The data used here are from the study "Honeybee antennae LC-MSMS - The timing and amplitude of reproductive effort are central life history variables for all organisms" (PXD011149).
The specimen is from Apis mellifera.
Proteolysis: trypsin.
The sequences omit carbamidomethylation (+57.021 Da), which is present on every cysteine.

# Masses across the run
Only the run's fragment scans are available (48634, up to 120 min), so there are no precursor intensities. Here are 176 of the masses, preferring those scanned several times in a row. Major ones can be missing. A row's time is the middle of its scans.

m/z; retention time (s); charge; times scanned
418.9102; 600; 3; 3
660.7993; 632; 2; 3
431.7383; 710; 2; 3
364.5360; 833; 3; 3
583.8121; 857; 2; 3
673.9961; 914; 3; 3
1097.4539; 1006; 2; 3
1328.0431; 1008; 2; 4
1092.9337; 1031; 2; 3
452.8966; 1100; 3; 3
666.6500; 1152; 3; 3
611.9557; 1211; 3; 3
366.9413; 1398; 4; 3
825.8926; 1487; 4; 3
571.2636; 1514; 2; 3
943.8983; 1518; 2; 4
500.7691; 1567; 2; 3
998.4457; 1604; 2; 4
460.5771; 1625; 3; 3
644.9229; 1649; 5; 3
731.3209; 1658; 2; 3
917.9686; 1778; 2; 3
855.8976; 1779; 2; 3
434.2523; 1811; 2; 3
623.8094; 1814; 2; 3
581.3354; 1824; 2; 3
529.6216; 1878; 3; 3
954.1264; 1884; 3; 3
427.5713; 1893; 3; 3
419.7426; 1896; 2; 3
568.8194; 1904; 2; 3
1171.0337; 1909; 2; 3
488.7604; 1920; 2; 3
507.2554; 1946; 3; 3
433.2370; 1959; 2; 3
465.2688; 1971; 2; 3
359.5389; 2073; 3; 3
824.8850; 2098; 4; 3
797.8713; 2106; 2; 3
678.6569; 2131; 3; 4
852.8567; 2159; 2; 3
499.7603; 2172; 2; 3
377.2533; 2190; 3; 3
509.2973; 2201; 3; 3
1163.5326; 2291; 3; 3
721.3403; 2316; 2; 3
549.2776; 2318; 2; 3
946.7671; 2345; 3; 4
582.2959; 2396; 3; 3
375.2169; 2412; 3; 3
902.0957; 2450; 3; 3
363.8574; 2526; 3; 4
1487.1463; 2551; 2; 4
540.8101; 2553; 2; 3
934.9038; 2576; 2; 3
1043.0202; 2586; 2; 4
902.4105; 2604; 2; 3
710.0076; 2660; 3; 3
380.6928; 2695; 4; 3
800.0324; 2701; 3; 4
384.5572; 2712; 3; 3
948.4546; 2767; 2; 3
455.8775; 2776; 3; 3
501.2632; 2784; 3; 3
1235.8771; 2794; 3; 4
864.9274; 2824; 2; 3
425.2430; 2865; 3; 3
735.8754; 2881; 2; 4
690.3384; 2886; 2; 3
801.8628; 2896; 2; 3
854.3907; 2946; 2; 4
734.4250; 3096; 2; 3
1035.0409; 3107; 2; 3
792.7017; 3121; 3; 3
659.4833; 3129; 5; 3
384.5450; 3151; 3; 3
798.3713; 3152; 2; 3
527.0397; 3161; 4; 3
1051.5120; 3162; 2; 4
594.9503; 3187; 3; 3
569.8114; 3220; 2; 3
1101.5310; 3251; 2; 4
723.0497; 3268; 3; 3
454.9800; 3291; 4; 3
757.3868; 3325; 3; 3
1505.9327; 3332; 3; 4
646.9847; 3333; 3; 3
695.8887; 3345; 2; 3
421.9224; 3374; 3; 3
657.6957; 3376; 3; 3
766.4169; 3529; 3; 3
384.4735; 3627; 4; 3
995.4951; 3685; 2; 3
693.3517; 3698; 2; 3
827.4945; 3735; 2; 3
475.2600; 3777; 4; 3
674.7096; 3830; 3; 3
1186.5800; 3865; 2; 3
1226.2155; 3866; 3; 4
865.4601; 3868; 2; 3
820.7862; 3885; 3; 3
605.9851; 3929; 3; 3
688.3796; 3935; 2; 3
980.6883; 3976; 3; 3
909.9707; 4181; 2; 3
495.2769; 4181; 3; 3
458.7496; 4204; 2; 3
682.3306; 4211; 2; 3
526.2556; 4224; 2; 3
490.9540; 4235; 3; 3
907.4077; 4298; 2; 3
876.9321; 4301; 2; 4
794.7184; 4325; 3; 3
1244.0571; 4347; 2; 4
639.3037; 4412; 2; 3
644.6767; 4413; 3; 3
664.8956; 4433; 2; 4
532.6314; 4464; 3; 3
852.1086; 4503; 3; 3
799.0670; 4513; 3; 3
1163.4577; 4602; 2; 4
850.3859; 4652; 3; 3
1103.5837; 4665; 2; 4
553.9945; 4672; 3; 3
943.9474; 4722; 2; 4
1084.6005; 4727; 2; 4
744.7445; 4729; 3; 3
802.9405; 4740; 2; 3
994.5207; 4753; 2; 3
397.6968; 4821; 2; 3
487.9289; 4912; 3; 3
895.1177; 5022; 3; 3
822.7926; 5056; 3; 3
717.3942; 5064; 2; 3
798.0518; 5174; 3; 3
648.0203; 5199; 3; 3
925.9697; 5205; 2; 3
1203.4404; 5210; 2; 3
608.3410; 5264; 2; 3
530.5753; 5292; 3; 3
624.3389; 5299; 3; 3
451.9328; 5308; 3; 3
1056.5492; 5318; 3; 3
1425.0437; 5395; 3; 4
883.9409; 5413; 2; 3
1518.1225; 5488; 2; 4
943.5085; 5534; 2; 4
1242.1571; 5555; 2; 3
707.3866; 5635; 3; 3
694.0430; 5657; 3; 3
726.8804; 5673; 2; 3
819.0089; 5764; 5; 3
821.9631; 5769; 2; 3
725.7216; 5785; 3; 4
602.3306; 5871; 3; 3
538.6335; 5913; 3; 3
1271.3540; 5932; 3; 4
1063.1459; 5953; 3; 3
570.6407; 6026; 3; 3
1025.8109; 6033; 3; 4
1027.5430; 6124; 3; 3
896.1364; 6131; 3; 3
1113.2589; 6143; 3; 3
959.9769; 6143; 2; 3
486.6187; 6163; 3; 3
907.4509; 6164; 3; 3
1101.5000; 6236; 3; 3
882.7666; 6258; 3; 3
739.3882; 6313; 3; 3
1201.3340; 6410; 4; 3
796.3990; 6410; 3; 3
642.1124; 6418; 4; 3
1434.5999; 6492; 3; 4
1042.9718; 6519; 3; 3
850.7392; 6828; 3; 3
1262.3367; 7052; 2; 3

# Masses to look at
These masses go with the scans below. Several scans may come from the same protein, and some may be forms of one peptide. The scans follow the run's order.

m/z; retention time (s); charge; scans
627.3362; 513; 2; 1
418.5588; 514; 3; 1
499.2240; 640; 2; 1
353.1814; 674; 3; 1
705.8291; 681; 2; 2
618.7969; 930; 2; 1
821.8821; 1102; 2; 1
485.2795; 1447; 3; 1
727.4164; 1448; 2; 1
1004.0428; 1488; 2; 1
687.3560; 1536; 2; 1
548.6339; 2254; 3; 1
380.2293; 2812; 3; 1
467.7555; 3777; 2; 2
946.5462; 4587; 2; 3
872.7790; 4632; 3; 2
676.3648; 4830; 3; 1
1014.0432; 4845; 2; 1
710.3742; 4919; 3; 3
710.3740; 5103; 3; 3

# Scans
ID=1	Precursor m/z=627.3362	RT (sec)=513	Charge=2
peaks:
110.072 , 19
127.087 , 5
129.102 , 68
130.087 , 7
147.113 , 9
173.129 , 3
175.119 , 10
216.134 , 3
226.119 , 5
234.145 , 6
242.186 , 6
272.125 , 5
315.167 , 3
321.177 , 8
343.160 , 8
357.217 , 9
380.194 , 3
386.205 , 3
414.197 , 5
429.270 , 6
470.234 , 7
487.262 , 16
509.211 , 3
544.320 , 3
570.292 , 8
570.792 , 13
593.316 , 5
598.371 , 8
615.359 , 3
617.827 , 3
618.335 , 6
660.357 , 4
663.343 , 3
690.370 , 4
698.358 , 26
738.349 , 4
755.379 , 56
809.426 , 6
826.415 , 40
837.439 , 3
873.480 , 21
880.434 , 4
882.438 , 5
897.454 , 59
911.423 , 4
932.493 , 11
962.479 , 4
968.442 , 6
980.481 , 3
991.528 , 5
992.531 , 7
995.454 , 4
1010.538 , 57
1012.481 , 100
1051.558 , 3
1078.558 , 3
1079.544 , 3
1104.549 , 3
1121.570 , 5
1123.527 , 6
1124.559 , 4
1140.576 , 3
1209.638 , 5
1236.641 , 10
Peak labels: 175.119 = y1 | 226.119 = int. AGP | 242.186 = b2 | 315.167 = int. KDA | 357.217 = b3 | 386.205 = int. KDAA | 470.234 = y4-NH3 | 487.262 = y4 | 570.792 = y11(2+) | 698.358 = y6 | 738.349 = y7-NH3 | 755.379 = y7 | 826.415 = y8 | 880.434 = y9-NH3 | 897.454 = y9 | 995.454 = y10-NH3 | 1012.481 = y10 | 1051.558 = a11 | 1079.544 = b11 | 1140.576 = y11
Match: IKDAAGPNPSQR
Match probability: 99%

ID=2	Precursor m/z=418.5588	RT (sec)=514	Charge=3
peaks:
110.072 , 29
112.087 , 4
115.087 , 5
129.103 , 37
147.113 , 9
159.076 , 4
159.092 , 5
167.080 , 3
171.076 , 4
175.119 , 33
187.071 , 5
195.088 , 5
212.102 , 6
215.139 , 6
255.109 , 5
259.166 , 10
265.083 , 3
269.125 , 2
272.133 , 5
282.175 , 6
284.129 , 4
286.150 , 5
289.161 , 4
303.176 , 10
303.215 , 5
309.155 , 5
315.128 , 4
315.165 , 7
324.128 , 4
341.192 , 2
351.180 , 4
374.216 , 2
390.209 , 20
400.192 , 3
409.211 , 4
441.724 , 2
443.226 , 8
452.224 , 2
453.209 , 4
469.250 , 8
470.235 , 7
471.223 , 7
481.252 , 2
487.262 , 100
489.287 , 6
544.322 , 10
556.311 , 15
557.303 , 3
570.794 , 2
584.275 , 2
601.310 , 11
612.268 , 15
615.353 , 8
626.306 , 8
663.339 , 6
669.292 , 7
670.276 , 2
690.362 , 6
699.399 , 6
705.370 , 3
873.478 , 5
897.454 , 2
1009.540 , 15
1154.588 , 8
The same neutral mass as scan 1, at another charge and at about the same time. Recurring here: scan 1's y1, y4, y9 and y11(2+).
Peak labels: 112.087 = imm. R-NH3 | 175.119 = y1 | 269.125 = int. GPN | 286.150 = y2-NH3 | 303.176 = y2 | 309.155 = int. PNP | 315.128 = int. DAAG | 315.165 = int. KDA | 390.209 = y3 | 469.250 = y4-H2O | 470.235 = y4-NH3 | 487.262 = y4 | 556.311 = b6 | 570.794 = y11(2+) | 584.275 = y5-NH3 | 601.310 = y5 | 897.454 = y9
Match: IKDAAGPNPSQR
Match probability: 99%

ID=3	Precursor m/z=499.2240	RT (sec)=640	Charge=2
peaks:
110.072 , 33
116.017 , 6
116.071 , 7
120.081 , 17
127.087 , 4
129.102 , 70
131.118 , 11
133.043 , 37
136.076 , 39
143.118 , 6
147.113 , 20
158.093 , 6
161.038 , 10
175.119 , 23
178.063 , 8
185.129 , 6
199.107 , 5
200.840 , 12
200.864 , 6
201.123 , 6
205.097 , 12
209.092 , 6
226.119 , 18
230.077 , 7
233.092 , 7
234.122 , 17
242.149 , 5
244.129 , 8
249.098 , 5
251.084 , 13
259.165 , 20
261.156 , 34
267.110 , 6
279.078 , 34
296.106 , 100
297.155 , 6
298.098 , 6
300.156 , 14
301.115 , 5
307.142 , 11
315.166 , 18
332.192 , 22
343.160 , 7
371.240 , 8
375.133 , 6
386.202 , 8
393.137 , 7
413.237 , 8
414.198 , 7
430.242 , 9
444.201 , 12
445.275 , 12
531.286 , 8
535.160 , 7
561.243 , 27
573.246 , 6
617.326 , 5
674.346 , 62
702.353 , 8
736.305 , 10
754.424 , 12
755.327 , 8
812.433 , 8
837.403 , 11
Peak labels: 129.102 = y1-H2O | 133.043 = a1 | 136.076 = imm. Y | 147.113 = y1 | 185.129 = int. IA | 230.077 = int. GGD | 244.129 = y2-NH3 | 261.156 = y2 | 296.106 = a2 | 300.156 = y6-H2O(2+) | 315.166 = y3-NH3 | 332.192 = y3 | 343.160 = int. GGDI | 393.137 = int. YGGD | 414.198 = int. DIAN | 445.275 = y4 | 535.160 = b5-H2O | 617.326 = y6 | 674.346 = y7 | 837.403 = y8
Match: CYGGDIANK
Match probability: 99%

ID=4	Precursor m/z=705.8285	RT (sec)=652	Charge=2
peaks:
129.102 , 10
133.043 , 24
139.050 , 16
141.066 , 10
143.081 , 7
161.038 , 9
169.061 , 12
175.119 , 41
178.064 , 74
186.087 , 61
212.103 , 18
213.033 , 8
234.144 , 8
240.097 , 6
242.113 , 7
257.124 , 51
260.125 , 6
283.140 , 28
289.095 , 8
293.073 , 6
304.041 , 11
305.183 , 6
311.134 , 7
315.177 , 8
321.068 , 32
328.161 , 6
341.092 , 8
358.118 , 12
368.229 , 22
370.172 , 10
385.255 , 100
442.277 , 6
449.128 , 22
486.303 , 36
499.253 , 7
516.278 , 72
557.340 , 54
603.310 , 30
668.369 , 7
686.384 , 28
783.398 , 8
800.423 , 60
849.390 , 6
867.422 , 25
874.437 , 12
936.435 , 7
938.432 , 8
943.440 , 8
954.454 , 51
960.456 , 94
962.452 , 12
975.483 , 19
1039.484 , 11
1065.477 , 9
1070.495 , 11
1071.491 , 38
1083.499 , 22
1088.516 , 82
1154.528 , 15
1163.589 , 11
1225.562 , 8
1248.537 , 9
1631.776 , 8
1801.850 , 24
Peak labels: 129.102 = y1-H2O | 169.061 = b2-NH3 | 186.087 = b2 | 234.144 = y2 | 240.097 = b3-NH3 | 257.124 = b3 | 283.140 = int. PNA | 305.183 = y3 | 311.134 = b4-NH3 | 328.161 = b4 | 370.172 = int. SPNA | 499.253 = y5-NH3 | 516.278 = y5 | 603.310 = y6 | 867.422 = y8 | 936.435 = y9-H2O | 954.454 = y9 | 1065.477 = y10-H2O | 1083.499 = y10 | 1154.528 = y11 | 1225.562 = y12
Match: ANAAESYTSPNASK
Match probability: 99%
Probable second peptide in the scan: CCQCNEATPIR [z=2] - 175.119 = y1 | 321.068 = b2 | 385.255 = y3 | 449.128 = b3 | 486.303 = y4 | 557.340 = y5 | 686.384 = y6 | 800.423 = y7 | 960.456 = y8 | 1088.516 = y9

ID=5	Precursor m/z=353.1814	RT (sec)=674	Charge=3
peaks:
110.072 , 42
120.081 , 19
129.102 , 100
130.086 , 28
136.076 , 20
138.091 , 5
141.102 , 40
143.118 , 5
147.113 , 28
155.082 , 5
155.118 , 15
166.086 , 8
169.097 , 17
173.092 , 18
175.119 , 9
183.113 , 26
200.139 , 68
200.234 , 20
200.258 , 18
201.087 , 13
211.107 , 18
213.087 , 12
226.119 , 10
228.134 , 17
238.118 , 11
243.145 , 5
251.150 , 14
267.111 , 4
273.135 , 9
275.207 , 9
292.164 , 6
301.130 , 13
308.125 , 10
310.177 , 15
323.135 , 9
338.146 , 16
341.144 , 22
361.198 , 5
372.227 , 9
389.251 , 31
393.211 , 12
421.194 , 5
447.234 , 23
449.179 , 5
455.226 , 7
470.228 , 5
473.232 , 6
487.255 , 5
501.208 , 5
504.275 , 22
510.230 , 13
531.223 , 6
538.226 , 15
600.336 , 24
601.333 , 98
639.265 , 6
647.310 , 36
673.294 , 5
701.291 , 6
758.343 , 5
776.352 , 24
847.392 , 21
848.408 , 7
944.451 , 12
Peak labels: 110.072 = imm. H | 129.102 = y1-H2O | 130.086 = y1-NH3 | 136.076 = imm. Y | 147.113 = y1 | 292.164 = y2-H2O | 310.177 = y2 | 338.146 = int. AEH | 393.211 = b4-H2O | 447.234 = y3 | 501.208 = int. AEHY | 647.310 = y5 | 758.343 = y6-H2O | 776.352 = y6 | 847.392 = y7 | 944.451 = y8
Match: LPAEAEHYK
Match probability: 99%

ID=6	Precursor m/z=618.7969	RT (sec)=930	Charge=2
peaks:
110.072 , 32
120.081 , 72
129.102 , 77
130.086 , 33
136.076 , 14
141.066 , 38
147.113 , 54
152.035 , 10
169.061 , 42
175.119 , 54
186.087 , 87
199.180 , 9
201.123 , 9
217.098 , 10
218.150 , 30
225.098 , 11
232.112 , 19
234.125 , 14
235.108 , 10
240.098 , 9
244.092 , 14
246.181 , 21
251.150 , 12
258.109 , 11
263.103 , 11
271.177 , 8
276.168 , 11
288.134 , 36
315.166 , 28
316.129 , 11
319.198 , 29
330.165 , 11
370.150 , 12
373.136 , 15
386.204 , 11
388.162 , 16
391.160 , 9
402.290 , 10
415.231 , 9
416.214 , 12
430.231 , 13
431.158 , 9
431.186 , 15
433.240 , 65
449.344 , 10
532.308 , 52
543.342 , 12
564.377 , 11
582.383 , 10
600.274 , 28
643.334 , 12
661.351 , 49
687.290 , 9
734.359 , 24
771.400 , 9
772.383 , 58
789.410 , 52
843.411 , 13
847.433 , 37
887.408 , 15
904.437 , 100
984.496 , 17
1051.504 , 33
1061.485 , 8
Peak labels: 120.081 = imm. F | 129.102 = y1-H2O | 130.086 = y1-NH3 | 147.113 = y1 | 169.061 = b2-NH3 | 186.087 = b2 | 201.123 = y2-NH3 | 218.150 = y2 | 235.108 = int. FD-CO | 240.098 = int. QE-H2O | 244.092 = int. DQ | 258.109 = int. QE | 263.103 = int. FD | 315.166 = int. VNT | 316.129 = b3-NH3 | 319.198 = y3 | 373.136 = int. DQE | 386.204 = y7-H2O(2+) | 391.160 = int. FDQ | 415.231 = y4-H2O | 416.214 = y4-NH3 | 431.158 = b4-NH3 | 433.240 = y4 | 532.308 = y5 | 643.334 = y6-H2O | 661.351 = y6 | 771.400 = y7-H2O | 772.383 = y7-NH3 | 789.410 = y7 | 887.408 = y8-NH3 | 904.437 = y8 | 1051.504 = y9
Match: ANFDQEVNTAK
Match probability: 99%

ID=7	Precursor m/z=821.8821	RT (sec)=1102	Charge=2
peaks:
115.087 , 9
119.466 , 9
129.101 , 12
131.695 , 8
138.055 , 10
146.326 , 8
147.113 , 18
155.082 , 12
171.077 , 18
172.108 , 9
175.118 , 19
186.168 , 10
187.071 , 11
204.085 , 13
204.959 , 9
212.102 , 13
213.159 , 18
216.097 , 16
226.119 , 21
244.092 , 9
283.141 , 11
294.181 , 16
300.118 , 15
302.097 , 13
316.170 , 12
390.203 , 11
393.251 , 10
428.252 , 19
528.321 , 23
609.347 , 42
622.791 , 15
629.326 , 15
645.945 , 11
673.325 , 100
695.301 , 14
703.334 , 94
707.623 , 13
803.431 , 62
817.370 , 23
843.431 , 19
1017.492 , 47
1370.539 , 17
Peak labels: 129.101 = y1-H2O | 147.113 = y1 | 390.203 = y3 | 695.301 = b7-H2O | 703.334 = y6 | 817.370 = y7 | 1017.492 = y9
Match: LDPNGESLNPSENEK
Match probability: 90%

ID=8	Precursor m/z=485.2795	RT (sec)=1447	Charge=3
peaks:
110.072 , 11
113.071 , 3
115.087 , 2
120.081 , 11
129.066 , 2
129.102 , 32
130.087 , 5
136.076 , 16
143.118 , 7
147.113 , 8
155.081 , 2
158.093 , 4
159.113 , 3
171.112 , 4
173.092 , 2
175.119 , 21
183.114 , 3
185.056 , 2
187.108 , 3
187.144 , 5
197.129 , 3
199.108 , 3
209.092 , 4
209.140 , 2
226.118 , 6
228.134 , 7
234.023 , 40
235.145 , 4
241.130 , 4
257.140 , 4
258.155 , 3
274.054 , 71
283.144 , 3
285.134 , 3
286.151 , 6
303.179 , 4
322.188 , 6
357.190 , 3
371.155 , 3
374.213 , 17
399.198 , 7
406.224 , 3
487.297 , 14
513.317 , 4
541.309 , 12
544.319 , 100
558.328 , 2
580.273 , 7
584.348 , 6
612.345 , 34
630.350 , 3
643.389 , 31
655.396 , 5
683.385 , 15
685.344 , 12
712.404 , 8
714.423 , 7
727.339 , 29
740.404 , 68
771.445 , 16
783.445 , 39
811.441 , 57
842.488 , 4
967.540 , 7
Peak labels: 129.066 = int. AG | 143.118 = int. VA-CO | 158.093 = y1-NH3 | 159.113 = int. SV-CO | 171.112 = int. VA | 175.119 = y1 | 187.108 = int. SV | 228.134 = int. GAV | 241.130 = b2-NH3 | 258.155 = b2 | 286.151 = y2-NH3 | 303.179 = y2 | 357.190 = y3-NH3 | 374.213 = y3 | 406.224 = b9(2+) | 487.297 = y4 | 513.317 = a5 | 541.309 = b5 | 544.319 = y5 | 584.348 = a6 | 612.345 = b6 | 643.389 = y6 | 683.385 = b7 | 712.404 = a8 | 714.423 = y7 | 740.404 = b8 | 771.445 = y8 | 783.445 = a9 | 811.441 = b9 | 842.488 = y9 | 967.540 = b11
Match: TRPSVAAGAVGLAQR
Match probability: 99%

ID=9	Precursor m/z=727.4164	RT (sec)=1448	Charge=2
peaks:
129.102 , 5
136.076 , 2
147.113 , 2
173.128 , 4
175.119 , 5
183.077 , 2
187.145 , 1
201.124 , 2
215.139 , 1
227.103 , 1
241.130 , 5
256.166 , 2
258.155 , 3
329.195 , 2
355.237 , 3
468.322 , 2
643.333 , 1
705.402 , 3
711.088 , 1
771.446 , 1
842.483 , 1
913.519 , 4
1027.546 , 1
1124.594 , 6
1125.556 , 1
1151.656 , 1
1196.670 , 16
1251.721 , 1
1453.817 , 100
The same neutral mass as scan 8, in a different charge state and at about the same time. The peaks in common include scan 8's b2, y1, y8 and y9.
Peak labels: 175.119 = y1 | 241.130 = b2-NH3 | 258.155 = b2 | 771.446 = y8 | 842.483 = y9 | 913.519 = y10 | 1151.656 = b13 | 1196.670 = y13 | 1453.817 = prec
Match: TRPSVAAGAVGLAQR
Match probability: 90%

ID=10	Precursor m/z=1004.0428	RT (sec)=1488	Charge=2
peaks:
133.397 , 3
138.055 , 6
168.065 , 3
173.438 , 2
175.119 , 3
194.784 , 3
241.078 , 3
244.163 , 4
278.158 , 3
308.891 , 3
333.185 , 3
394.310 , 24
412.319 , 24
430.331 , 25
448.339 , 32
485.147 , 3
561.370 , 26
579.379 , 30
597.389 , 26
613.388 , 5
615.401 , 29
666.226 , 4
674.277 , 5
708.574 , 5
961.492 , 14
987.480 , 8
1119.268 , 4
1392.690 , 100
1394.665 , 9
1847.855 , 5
Peak labels: no assignments
Match: none found

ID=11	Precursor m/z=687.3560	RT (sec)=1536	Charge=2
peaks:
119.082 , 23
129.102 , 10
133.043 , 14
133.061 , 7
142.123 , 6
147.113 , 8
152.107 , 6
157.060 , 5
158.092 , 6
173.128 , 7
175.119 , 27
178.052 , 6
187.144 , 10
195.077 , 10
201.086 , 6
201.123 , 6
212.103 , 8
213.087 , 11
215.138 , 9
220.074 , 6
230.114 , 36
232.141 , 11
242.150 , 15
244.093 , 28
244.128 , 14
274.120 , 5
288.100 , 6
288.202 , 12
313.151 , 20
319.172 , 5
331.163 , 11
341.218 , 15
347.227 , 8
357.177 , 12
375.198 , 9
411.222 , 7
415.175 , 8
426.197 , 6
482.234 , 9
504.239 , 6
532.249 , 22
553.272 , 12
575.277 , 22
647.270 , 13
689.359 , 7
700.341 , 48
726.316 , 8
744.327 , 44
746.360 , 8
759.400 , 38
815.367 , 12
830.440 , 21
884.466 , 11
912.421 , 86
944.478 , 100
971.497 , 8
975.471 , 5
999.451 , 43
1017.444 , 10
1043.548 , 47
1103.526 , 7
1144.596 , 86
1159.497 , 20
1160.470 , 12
Peak labels: 158.092 = y1-NH3 | 175.119 = y1 | 212.103 = b2-H2O | 213.087 = b2-NH3 | 230.114 = b2 | 313.151 = b3-H2O | 331.163 = b3 | 375.198 = y3 | 504.239 = y4 | 575.277 = y5 | 759.400 = y7 | 830.440 = y8 | 944.478 = y9 | 1043.548 = y10 | 1144.596 = y11
Match: TQTVNAAIAEAER
Match probability: 99%
Probable second peptide in the scan: LTCSPDFAYGSR [z=2] - 215.138 = b2 | 319.172 = y3 | 482.234 = y4 | 553.272 = y5 | 700.341 = y6 | 815.367 = y7 | 912.421 = y8 | 999.451 = y9

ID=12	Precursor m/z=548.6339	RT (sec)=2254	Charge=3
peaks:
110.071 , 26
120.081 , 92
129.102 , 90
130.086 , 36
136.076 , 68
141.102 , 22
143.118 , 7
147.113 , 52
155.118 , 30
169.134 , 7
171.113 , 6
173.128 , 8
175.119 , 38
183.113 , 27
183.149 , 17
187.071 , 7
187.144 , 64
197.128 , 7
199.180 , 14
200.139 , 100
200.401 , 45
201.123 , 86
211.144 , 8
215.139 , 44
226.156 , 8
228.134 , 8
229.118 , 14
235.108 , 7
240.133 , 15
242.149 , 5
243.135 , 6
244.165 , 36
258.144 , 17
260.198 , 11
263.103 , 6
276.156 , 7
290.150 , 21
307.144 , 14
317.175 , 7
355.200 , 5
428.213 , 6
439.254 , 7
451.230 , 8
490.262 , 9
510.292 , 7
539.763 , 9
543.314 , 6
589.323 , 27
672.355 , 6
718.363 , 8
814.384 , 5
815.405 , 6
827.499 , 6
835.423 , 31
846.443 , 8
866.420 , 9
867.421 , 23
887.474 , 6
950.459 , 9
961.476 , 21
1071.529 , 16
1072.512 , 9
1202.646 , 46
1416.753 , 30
Peak labels: 129.102 = y1-H2O | 130.086 = y1-NH3 | 147.113 = y1 | 200.139 = a2 | 228.134 = b2 | 258.144 = y2-H2O | 276.156 = y2 | 589.323 = y5 | 718.363 = y6 | 846.443 = y7 | 961.476 = y8 | 1071.529 = y9-H2O | 1072.512 = y9-NH3 | 1202.646 = y10 | 1416.753 = y12
Match: NITILQDKEAELEK
Match probability: 99%

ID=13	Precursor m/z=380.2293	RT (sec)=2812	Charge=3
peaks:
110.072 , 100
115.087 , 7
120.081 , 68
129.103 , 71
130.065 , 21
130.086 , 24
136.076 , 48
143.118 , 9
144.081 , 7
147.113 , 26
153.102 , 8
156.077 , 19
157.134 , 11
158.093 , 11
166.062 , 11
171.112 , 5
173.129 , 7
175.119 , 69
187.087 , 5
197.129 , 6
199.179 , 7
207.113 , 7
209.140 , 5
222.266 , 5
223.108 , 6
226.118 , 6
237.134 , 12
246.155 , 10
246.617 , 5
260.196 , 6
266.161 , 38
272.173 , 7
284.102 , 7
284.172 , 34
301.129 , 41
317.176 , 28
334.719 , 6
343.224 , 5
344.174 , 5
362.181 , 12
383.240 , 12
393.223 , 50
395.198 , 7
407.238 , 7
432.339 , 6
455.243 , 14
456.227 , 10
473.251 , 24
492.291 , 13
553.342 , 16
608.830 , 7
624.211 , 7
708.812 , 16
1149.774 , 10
Peak labels: 110.072 = imm. H | 129.103 = y1-H2O | 130.086 = y1-NH3 | 147.113 = y1 | 266.161 = y2-H2O | 284.172 = y2 | 383.240 = y3 | 407.238 = int. GLVH | 455.243 = b4-H2O | 456.227 = b4-NH3 | 473.251 = b4 | 553.342 = y5
Match: KAWSLGLVHK
Match probability: 99%

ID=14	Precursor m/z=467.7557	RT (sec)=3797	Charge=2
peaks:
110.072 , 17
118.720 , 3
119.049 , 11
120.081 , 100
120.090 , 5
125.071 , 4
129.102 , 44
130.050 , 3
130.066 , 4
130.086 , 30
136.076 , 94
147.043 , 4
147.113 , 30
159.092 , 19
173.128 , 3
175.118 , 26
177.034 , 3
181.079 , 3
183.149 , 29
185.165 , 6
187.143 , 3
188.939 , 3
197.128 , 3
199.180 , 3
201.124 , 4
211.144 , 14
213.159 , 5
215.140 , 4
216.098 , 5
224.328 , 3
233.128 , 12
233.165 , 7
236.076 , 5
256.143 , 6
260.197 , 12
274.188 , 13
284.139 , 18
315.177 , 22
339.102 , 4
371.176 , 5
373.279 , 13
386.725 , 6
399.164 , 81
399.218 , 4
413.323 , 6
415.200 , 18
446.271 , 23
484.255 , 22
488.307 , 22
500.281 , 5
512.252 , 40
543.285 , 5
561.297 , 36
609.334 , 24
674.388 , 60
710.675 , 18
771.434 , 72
Peak labels: 129.102 = y1-H2O | 130.086 = y1-NH3 | 136.076 = imm. Y | 147.113 = y1 | 159.092 = imm. W | 233.128 = a2 | 260.197 = y2 | 373.279 = y3 | 399.164 = int. PWD | 415.200 = int. WDI | 488.307 = y4 | 512.252 = int. PWDI | 674.388 = y5 | 771.434 = y6
Match: YPWDIIK
Match probability: 99%

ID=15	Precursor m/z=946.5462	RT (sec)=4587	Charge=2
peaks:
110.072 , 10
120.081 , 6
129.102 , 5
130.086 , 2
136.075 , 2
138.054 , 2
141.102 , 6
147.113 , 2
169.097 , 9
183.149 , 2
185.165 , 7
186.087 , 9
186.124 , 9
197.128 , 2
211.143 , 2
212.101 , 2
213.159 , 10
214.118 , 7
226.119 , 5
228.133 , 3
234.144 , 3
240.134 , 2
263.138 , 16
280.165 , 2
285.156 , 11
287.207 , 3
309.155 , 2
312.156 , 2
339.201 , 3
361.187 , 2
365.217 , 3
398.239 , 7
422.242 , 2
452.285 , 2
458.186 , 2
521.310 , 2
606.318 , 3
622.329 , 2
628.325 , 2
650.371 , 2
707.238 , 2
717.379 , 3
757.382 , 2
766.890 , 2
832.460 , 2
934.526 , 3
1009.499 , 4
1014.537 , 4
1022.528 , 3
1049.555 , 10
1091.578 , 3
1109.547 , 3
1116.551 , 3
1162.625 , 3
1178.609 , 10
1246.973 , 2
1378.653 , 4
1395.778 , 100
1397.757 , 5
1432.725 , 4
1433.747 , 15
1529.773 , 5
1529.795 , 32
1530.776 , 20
Peak labels: 129.102 = y1-H2O | 130.086 = y1-NH3 | 147.113 = y1 | 185.165 = a2 | 213.159 = b2 | 234.144 = y2 | 285.156 = int. VGQ | 365.217 = int. VPPA | 398.239 = b4 | 1014.537 = y10-NH3 | 1395.778 = y14
Match: LVGQVPPAVQALTGVDISK
Match probability: 90%

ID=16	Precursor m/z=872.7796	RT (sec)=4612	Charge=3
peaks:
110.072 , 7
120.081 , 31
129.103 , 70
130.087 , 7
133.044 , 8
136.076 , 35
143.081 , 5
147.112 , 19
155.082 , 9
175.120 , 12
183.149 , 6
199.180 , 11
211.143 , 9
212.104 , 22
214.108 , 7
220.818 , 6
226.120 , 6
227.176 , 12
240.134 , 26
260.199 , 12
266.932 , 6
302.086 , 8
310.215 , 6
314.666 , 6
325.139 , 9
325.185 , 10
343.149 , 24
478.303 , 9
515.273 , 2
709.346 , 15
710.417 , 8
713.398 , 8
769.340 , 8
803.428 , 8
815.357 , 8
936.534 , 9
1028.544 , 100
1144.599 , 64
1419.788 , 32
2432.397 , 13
Peak labels: 129.103 = y1-H2O | 130.087 = y1-NH3 | 133.044 = imm. C(cam) | 136.076 = imm. Y | 147.112 = y1 | 199.180 = a2 | 226.120 = int. PGA | 227.176 = b2 | 260.199 = y2 | 310.215 = int. PIV | 803.428 = y8 | 936.534 = b9 | 1028.544 = y11
Match: LLEEPIVAAYCVTEPGAGSDVANIK
Match probability: 90%

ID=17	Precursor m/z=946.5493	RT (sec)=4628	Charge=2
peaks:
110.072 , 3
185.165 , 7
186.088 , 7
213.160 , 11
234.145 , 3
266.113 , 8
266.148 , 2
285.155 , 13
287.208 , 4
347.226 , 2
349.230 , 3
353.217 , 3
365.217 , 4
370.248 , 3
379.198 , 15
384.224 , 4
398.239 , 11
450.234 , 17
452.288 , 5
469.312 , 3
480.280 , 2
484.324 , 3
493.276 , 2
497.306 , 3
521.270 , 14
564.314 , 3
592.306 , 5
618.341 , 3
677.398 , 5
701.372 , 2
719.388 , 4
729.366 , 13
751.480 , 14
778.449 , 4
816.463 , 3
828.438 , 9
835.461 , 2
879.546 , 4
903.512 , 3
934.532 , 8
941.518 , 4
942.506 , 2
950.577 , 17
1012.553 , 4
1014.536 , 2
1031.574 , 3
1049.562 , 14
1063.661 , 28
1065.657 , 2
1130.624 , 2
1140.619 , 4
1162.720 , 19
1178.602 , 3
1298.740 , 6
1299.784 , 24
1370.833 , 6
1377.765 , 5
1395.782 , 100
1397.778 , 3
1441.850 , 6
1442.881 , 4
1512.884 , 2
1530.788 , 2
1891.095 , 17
The same precursor as scan 15. The peaks in common include scan 15's b2, b4, y2 and y14.
Peak labels: 185.165 = a2 | 213.160 = b2 | 234.145 = y2 | 266.148 = int. PPA | 285.155 = int. VGQ | 347.226 = y3 | 365.217 = int. VPPA | 384.224 = int. VGQV | 398.239 = b4 | 469.312 = a5 | 480.280 = b5-NH3 | 493.276 = int. PPAVQ | 497.306 = b5 | 564.314 = int. PPAVQA | 618.341 = y6 | 701.372 = y7-H2O | 719.388 = y7 | 903.512 = y9 | 1014.536 = y10-NH3 | 1031.574 = y10 | 1130.624 = y11 | 1298.740 = y13 | 1377.765 = y14-H2O | 1395.782 = y14
Match: LVGQVPPAVQALTGVDISK
Match probability: 99%

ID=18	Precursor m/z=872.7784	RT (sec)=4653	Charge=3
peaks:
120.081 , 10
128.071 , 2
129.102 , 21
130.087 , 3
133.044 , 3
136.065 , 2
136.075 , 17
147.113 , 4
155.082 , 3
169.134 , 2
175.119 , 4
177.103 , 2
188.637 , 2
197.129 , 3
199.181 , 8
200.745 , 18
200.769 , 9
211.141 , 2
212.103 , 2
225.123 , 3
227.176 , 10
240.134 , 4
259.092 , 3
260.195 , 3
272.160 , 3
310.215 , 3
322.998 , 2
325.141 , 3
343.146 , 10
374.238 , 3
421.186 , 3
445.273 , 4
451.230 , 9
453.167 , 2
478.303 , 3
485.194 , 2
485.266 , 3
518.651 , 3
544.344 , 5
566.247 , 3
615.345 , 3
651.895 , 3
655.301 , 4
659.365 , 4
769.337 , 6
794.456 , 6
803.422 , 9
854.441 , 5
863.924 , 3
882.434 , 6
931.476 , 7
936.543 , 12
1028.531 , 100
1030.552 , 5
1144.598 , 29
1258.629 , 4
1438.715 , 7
Same precursor as scan 16. Recurring here: scan 16's b2, b9, y1, y2, y8 and y11.
Peak labels: 129.102 = y1-H2O | 130.087 = y1-NH3 | 133.044 = imm. C(cam) | 136.075 = imm. Y | 147.113 = y1 | 155.082 = int. PG | 199.181 = a2 | 227.176 = b2 | 259.092 = int. EE | 260.195 = y2 | 374.238 = y3 | 445.273 = y4 | 485.194 = int. PGAGSD | 485.266 = b4 | 544.344 = y5 | 615.345 = int. PIVAAY | 659.365 = y6 | 794.456 = b7 | 803.422 = y8 | 931.476 = y10 | 936.543 = b9 | 1028.531 = y11 | 1258.629 = y13
Match: LLEEPIVAAYCVTEPGAGSDVANIK
Match probability: 99%

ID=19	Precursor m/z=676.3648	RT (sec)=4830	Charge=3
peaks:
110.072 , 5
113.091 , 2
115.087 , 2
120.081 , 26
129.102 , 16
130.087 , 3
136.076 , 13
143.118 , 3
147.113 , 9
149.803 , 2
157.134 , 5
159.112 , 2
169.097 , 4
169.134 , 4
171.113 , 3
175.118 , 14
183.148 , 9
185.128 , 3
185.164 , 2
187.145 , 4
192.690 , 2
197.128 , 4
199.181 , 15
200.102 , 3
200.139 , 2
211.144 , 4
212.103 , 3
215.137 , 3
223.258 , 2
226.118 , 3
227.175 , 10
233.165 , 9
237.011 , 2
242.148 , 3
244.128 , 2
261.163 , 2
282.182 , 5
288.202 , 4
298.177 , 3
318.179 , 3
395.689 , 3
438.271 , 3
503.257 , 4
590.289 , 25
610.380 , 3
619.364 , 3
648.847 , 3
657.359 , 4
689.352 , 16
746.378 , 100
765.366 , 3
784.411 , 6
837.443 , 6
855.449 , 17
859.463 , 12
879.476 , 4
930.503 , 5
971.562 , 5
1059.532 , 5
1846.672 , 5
Peak labels: 143.118 = int. IG-CO | 157.134 = int. AL-CO | 171.113 = int. IG | 175.118 = y1 | 185.128 = int. AL | 199.181 = a2 | 200.102 = int. AQ | 226.118 = int. GVS-H2O | 227.175 = b2 | 242.148 = int. AIG | 244.128 = int. GVS | 438.271 = b5-H2O | 503.257 = y4 | 590.289 = y5 | 689.352 = y6 | 746.378 = y7 | 784.411 = b8 | 837.443 = b9-H2O | 855.449 = b9 | 859.463 = y8 | 930.503 = y9 | 1059.532 = y10
Match: LIGTAEAQALEAIGVSEAQR
Match probability: 99%

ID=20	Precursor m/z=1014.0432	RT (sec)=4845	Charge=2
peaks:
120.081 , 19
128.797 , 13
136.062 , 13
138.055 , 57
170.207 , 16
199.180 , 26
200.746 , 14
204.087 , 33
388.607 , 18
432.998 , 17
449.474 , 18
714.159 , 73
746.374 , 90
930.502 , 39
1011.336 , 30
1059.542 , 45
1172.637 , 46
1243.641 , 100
The same neutral mass as scan 19, at another charge and at about the same time. Recurring here: scan 19's y7, y9 and y10.
Peak labels: 199.180 = a2 | 746.374 = y7 | 930.502 = y9 | 1059.542 = y10 | 1172.637 = y11 | 1243.641 = y12
Match: LIGTAEAQALEAIGVSEAQR
Match probability: 90%

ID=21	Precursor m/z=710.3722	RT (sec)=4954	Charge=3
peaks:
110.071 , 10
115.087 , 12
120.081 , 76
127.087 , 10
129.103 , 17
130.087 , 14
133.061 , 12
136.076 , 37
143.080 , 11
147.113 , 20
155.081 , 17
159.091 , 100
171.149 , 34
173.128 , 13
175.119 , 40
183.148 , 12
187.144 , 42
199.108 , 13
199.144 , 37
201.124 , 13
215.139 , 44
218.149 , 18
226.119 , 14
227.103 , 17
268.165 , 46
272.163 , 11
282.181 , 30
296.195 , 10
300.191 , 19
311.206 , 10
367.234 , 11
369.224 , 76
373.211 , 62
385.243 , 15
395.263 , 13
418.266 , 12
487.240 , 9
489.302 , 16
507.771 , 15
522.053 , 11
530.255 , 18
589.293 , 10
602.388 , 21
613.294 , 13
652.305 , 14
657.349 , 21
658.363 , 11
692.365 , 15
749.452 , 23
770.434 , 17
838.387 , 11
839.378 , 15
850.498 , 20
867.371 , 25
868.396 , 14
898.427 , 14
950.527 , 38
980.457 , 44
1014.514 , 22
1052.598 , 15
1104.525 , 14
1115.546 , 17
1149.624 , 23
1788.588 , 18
Peak labels: 110.071 = imm. H | 115.087 = a2 | 120.081 = imm. F | 129.103 = y1-H2O | 130.087 = y1-NH3 | 143.080 = b2 | 147.113 = y1 | 159.091 = imm. W | 201.124 = y2-NH3 | 218.149 = y2 | 385.243 = int. LASI | 418.266 = y4 | 489.302 = y5 | 530.255 = b10-H2O(2+) | 602.388 = y6 | 749.452 = y7 | 839.378 = a8 | 850.498 = y8 | 867.371 = b8 | 980.457 = b9 | 1052.598 = y10
Match: AAWASDHQLPTTTFLASIAK
Match probability: 99%

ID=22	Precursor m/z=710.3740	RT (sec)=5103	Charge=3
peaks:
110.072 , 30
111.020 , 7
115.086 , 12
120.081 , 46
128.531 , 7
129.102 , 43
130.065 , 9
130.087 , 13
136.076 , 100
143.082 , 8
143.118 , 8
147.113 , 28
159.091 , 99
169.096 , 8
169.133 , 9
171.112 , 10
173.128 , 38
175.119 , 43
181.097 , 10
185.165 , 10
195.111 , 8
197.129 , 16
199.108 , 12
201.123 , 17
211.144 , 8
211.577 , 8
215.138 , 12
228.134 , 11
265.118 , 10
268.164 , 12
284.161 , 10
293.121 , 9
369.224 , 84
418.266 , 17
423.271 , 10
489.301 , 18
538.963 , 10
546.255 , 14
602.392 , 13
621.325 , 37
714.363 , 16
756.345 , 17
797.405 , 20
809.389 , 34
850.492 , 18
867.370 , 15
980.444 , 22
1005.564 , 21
Same precursor as scan 21, but 2 min later. Shared peaks include that scan's b2, b8, b9, y1, y4, y5, y6 and y8.
Peak labels: 110.072 = imm. H | 115.086 = a2 | 120.081 = imm. F | 129.102 = y1-H2O | 130.087 = y1-NH3 | 143.082 = b2 | 147.113 = y1 | 159.091 = imm. W | 201.123 = y2-NH3 | 418.266 = y4 | 489.301 = y5 | 602.392 = y6 | 850.492 = y8 | 867.370 = b8 | 980.444 = b9
Match: AAWASDHQLPTTTFLASIAK
Match probability: 90%

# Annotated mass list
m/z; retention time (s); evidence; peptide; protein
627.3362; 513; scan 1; IKDAAGPNPSQR; Protein FAM136A (A0A7M7FZ41)
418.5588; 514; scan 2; IKDAAGPNPSQR; Protein FAM136A (A0A7M7FZ41)
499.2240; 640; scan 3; CYGGDIANK; Medium-chain specific acyl-CoA dehydrogenase, mitochondrial (A0A7M7R2U7)
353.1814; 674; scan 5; LPAEAEHYK; Flotillin-2 isoform X1 (A0A7M7GX08)
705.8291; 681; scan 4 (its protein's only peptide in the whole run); ANAAESYTSPNASK; Gamma-soluble NSF attachment protein (A0A7M7IU46) (rests on one peptide)
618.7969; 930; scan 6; ANFDQEVNTAK; Flotillin-2 isoform X1 (A0A7M7GX08)
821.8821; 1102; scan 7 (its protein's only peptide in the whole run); LDPNGESLNPSENEK; 39S ribosomal protein L41, mitochondrial (A0A7M7G7L5) (rests on one peptide)
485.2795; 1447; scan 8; TRPSVAAGAVGLAQR; Medium-chain specific acyl-CoA dehydrogenase, mitochondrial (A0A7M7R2U7)
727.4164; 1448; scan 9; TRPSVAAGAVGLAQR; Medium-chain specific acyl-CoA dehydrogenase, mitochondrial (A0A7M7R2U7)
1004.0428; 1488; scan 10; unknown; -
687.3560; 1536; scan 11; TQTVNAAIAEAER; Flotillin-2 isoform X1 (A0A7M7GX08)
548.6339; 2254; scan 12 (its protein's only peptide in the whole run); NITILQDKEAELEK; Tumor susceptibility gene 101 protein (A0A7M7R5A3) (rests on one peptide)
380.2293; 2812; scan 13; KAWSLGLVHK; Medium-chain specific acyl-CoA dehydrogenase, mitochondrial (A0A7M7R2U7)
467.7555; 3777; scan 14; YPWDIIK; Medium-chain specific acyl-CoA dehydrogenase, mitochondrial (A0A7M7R2U7)
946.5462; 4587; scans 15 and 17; LVGQVPPAVQALTGVDISK; Flotillin-2 isoform X1 (A0A7M7GX08)
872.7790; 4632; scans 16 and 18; LLEEPIVAAYCVTEPGAGSDVANIK; Medium-chain specific acyl-CoA dehydrogenase, mitochondrial (A0A7M7R2U7)
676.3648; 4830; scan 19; LIGTAEAQALEAIGVSEAQR; Flotillin-2 isoform X1 (A0A7M7GX08)
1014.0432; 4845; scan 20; LIGTAEAQALEAIGVSEAQR; Flotillin-2 isoform X1 (A0A7M7GX08)
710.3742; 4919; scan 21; AAWASDHQLPTTTFLASIAK; Medium-chain specific acyl-CoA dehydrogenase, mitochondrial (A0A7M7R2U7)
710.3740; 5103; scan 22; AAWASDHQLPTTTFLASIAK; Medium-chain specific acyl-CoA dehydrogenase, mitochondrial (A0A7M7R2U7)

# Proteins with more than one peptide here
- Scans 3, 8, 9, 13, 14, 16, 18, 21 and 22: 6 peptides of Medium-chain specific acyl-CoA dehydrogenase, mitochondrial (408567, A0A7M7R2U7). These scans cover residues 68-84, 144-168, 275-289 and 335-363 of its 417 residues.
- Scans 5, 6, 11, 15, 17, 19 and 20: 5 peptides of Flotillin-2 isoform X1 (726243, A0A7M7GX08). These scans cover residues 224-234, 288-296, 306-318, 321-340 and 397-415 of its 424 residues.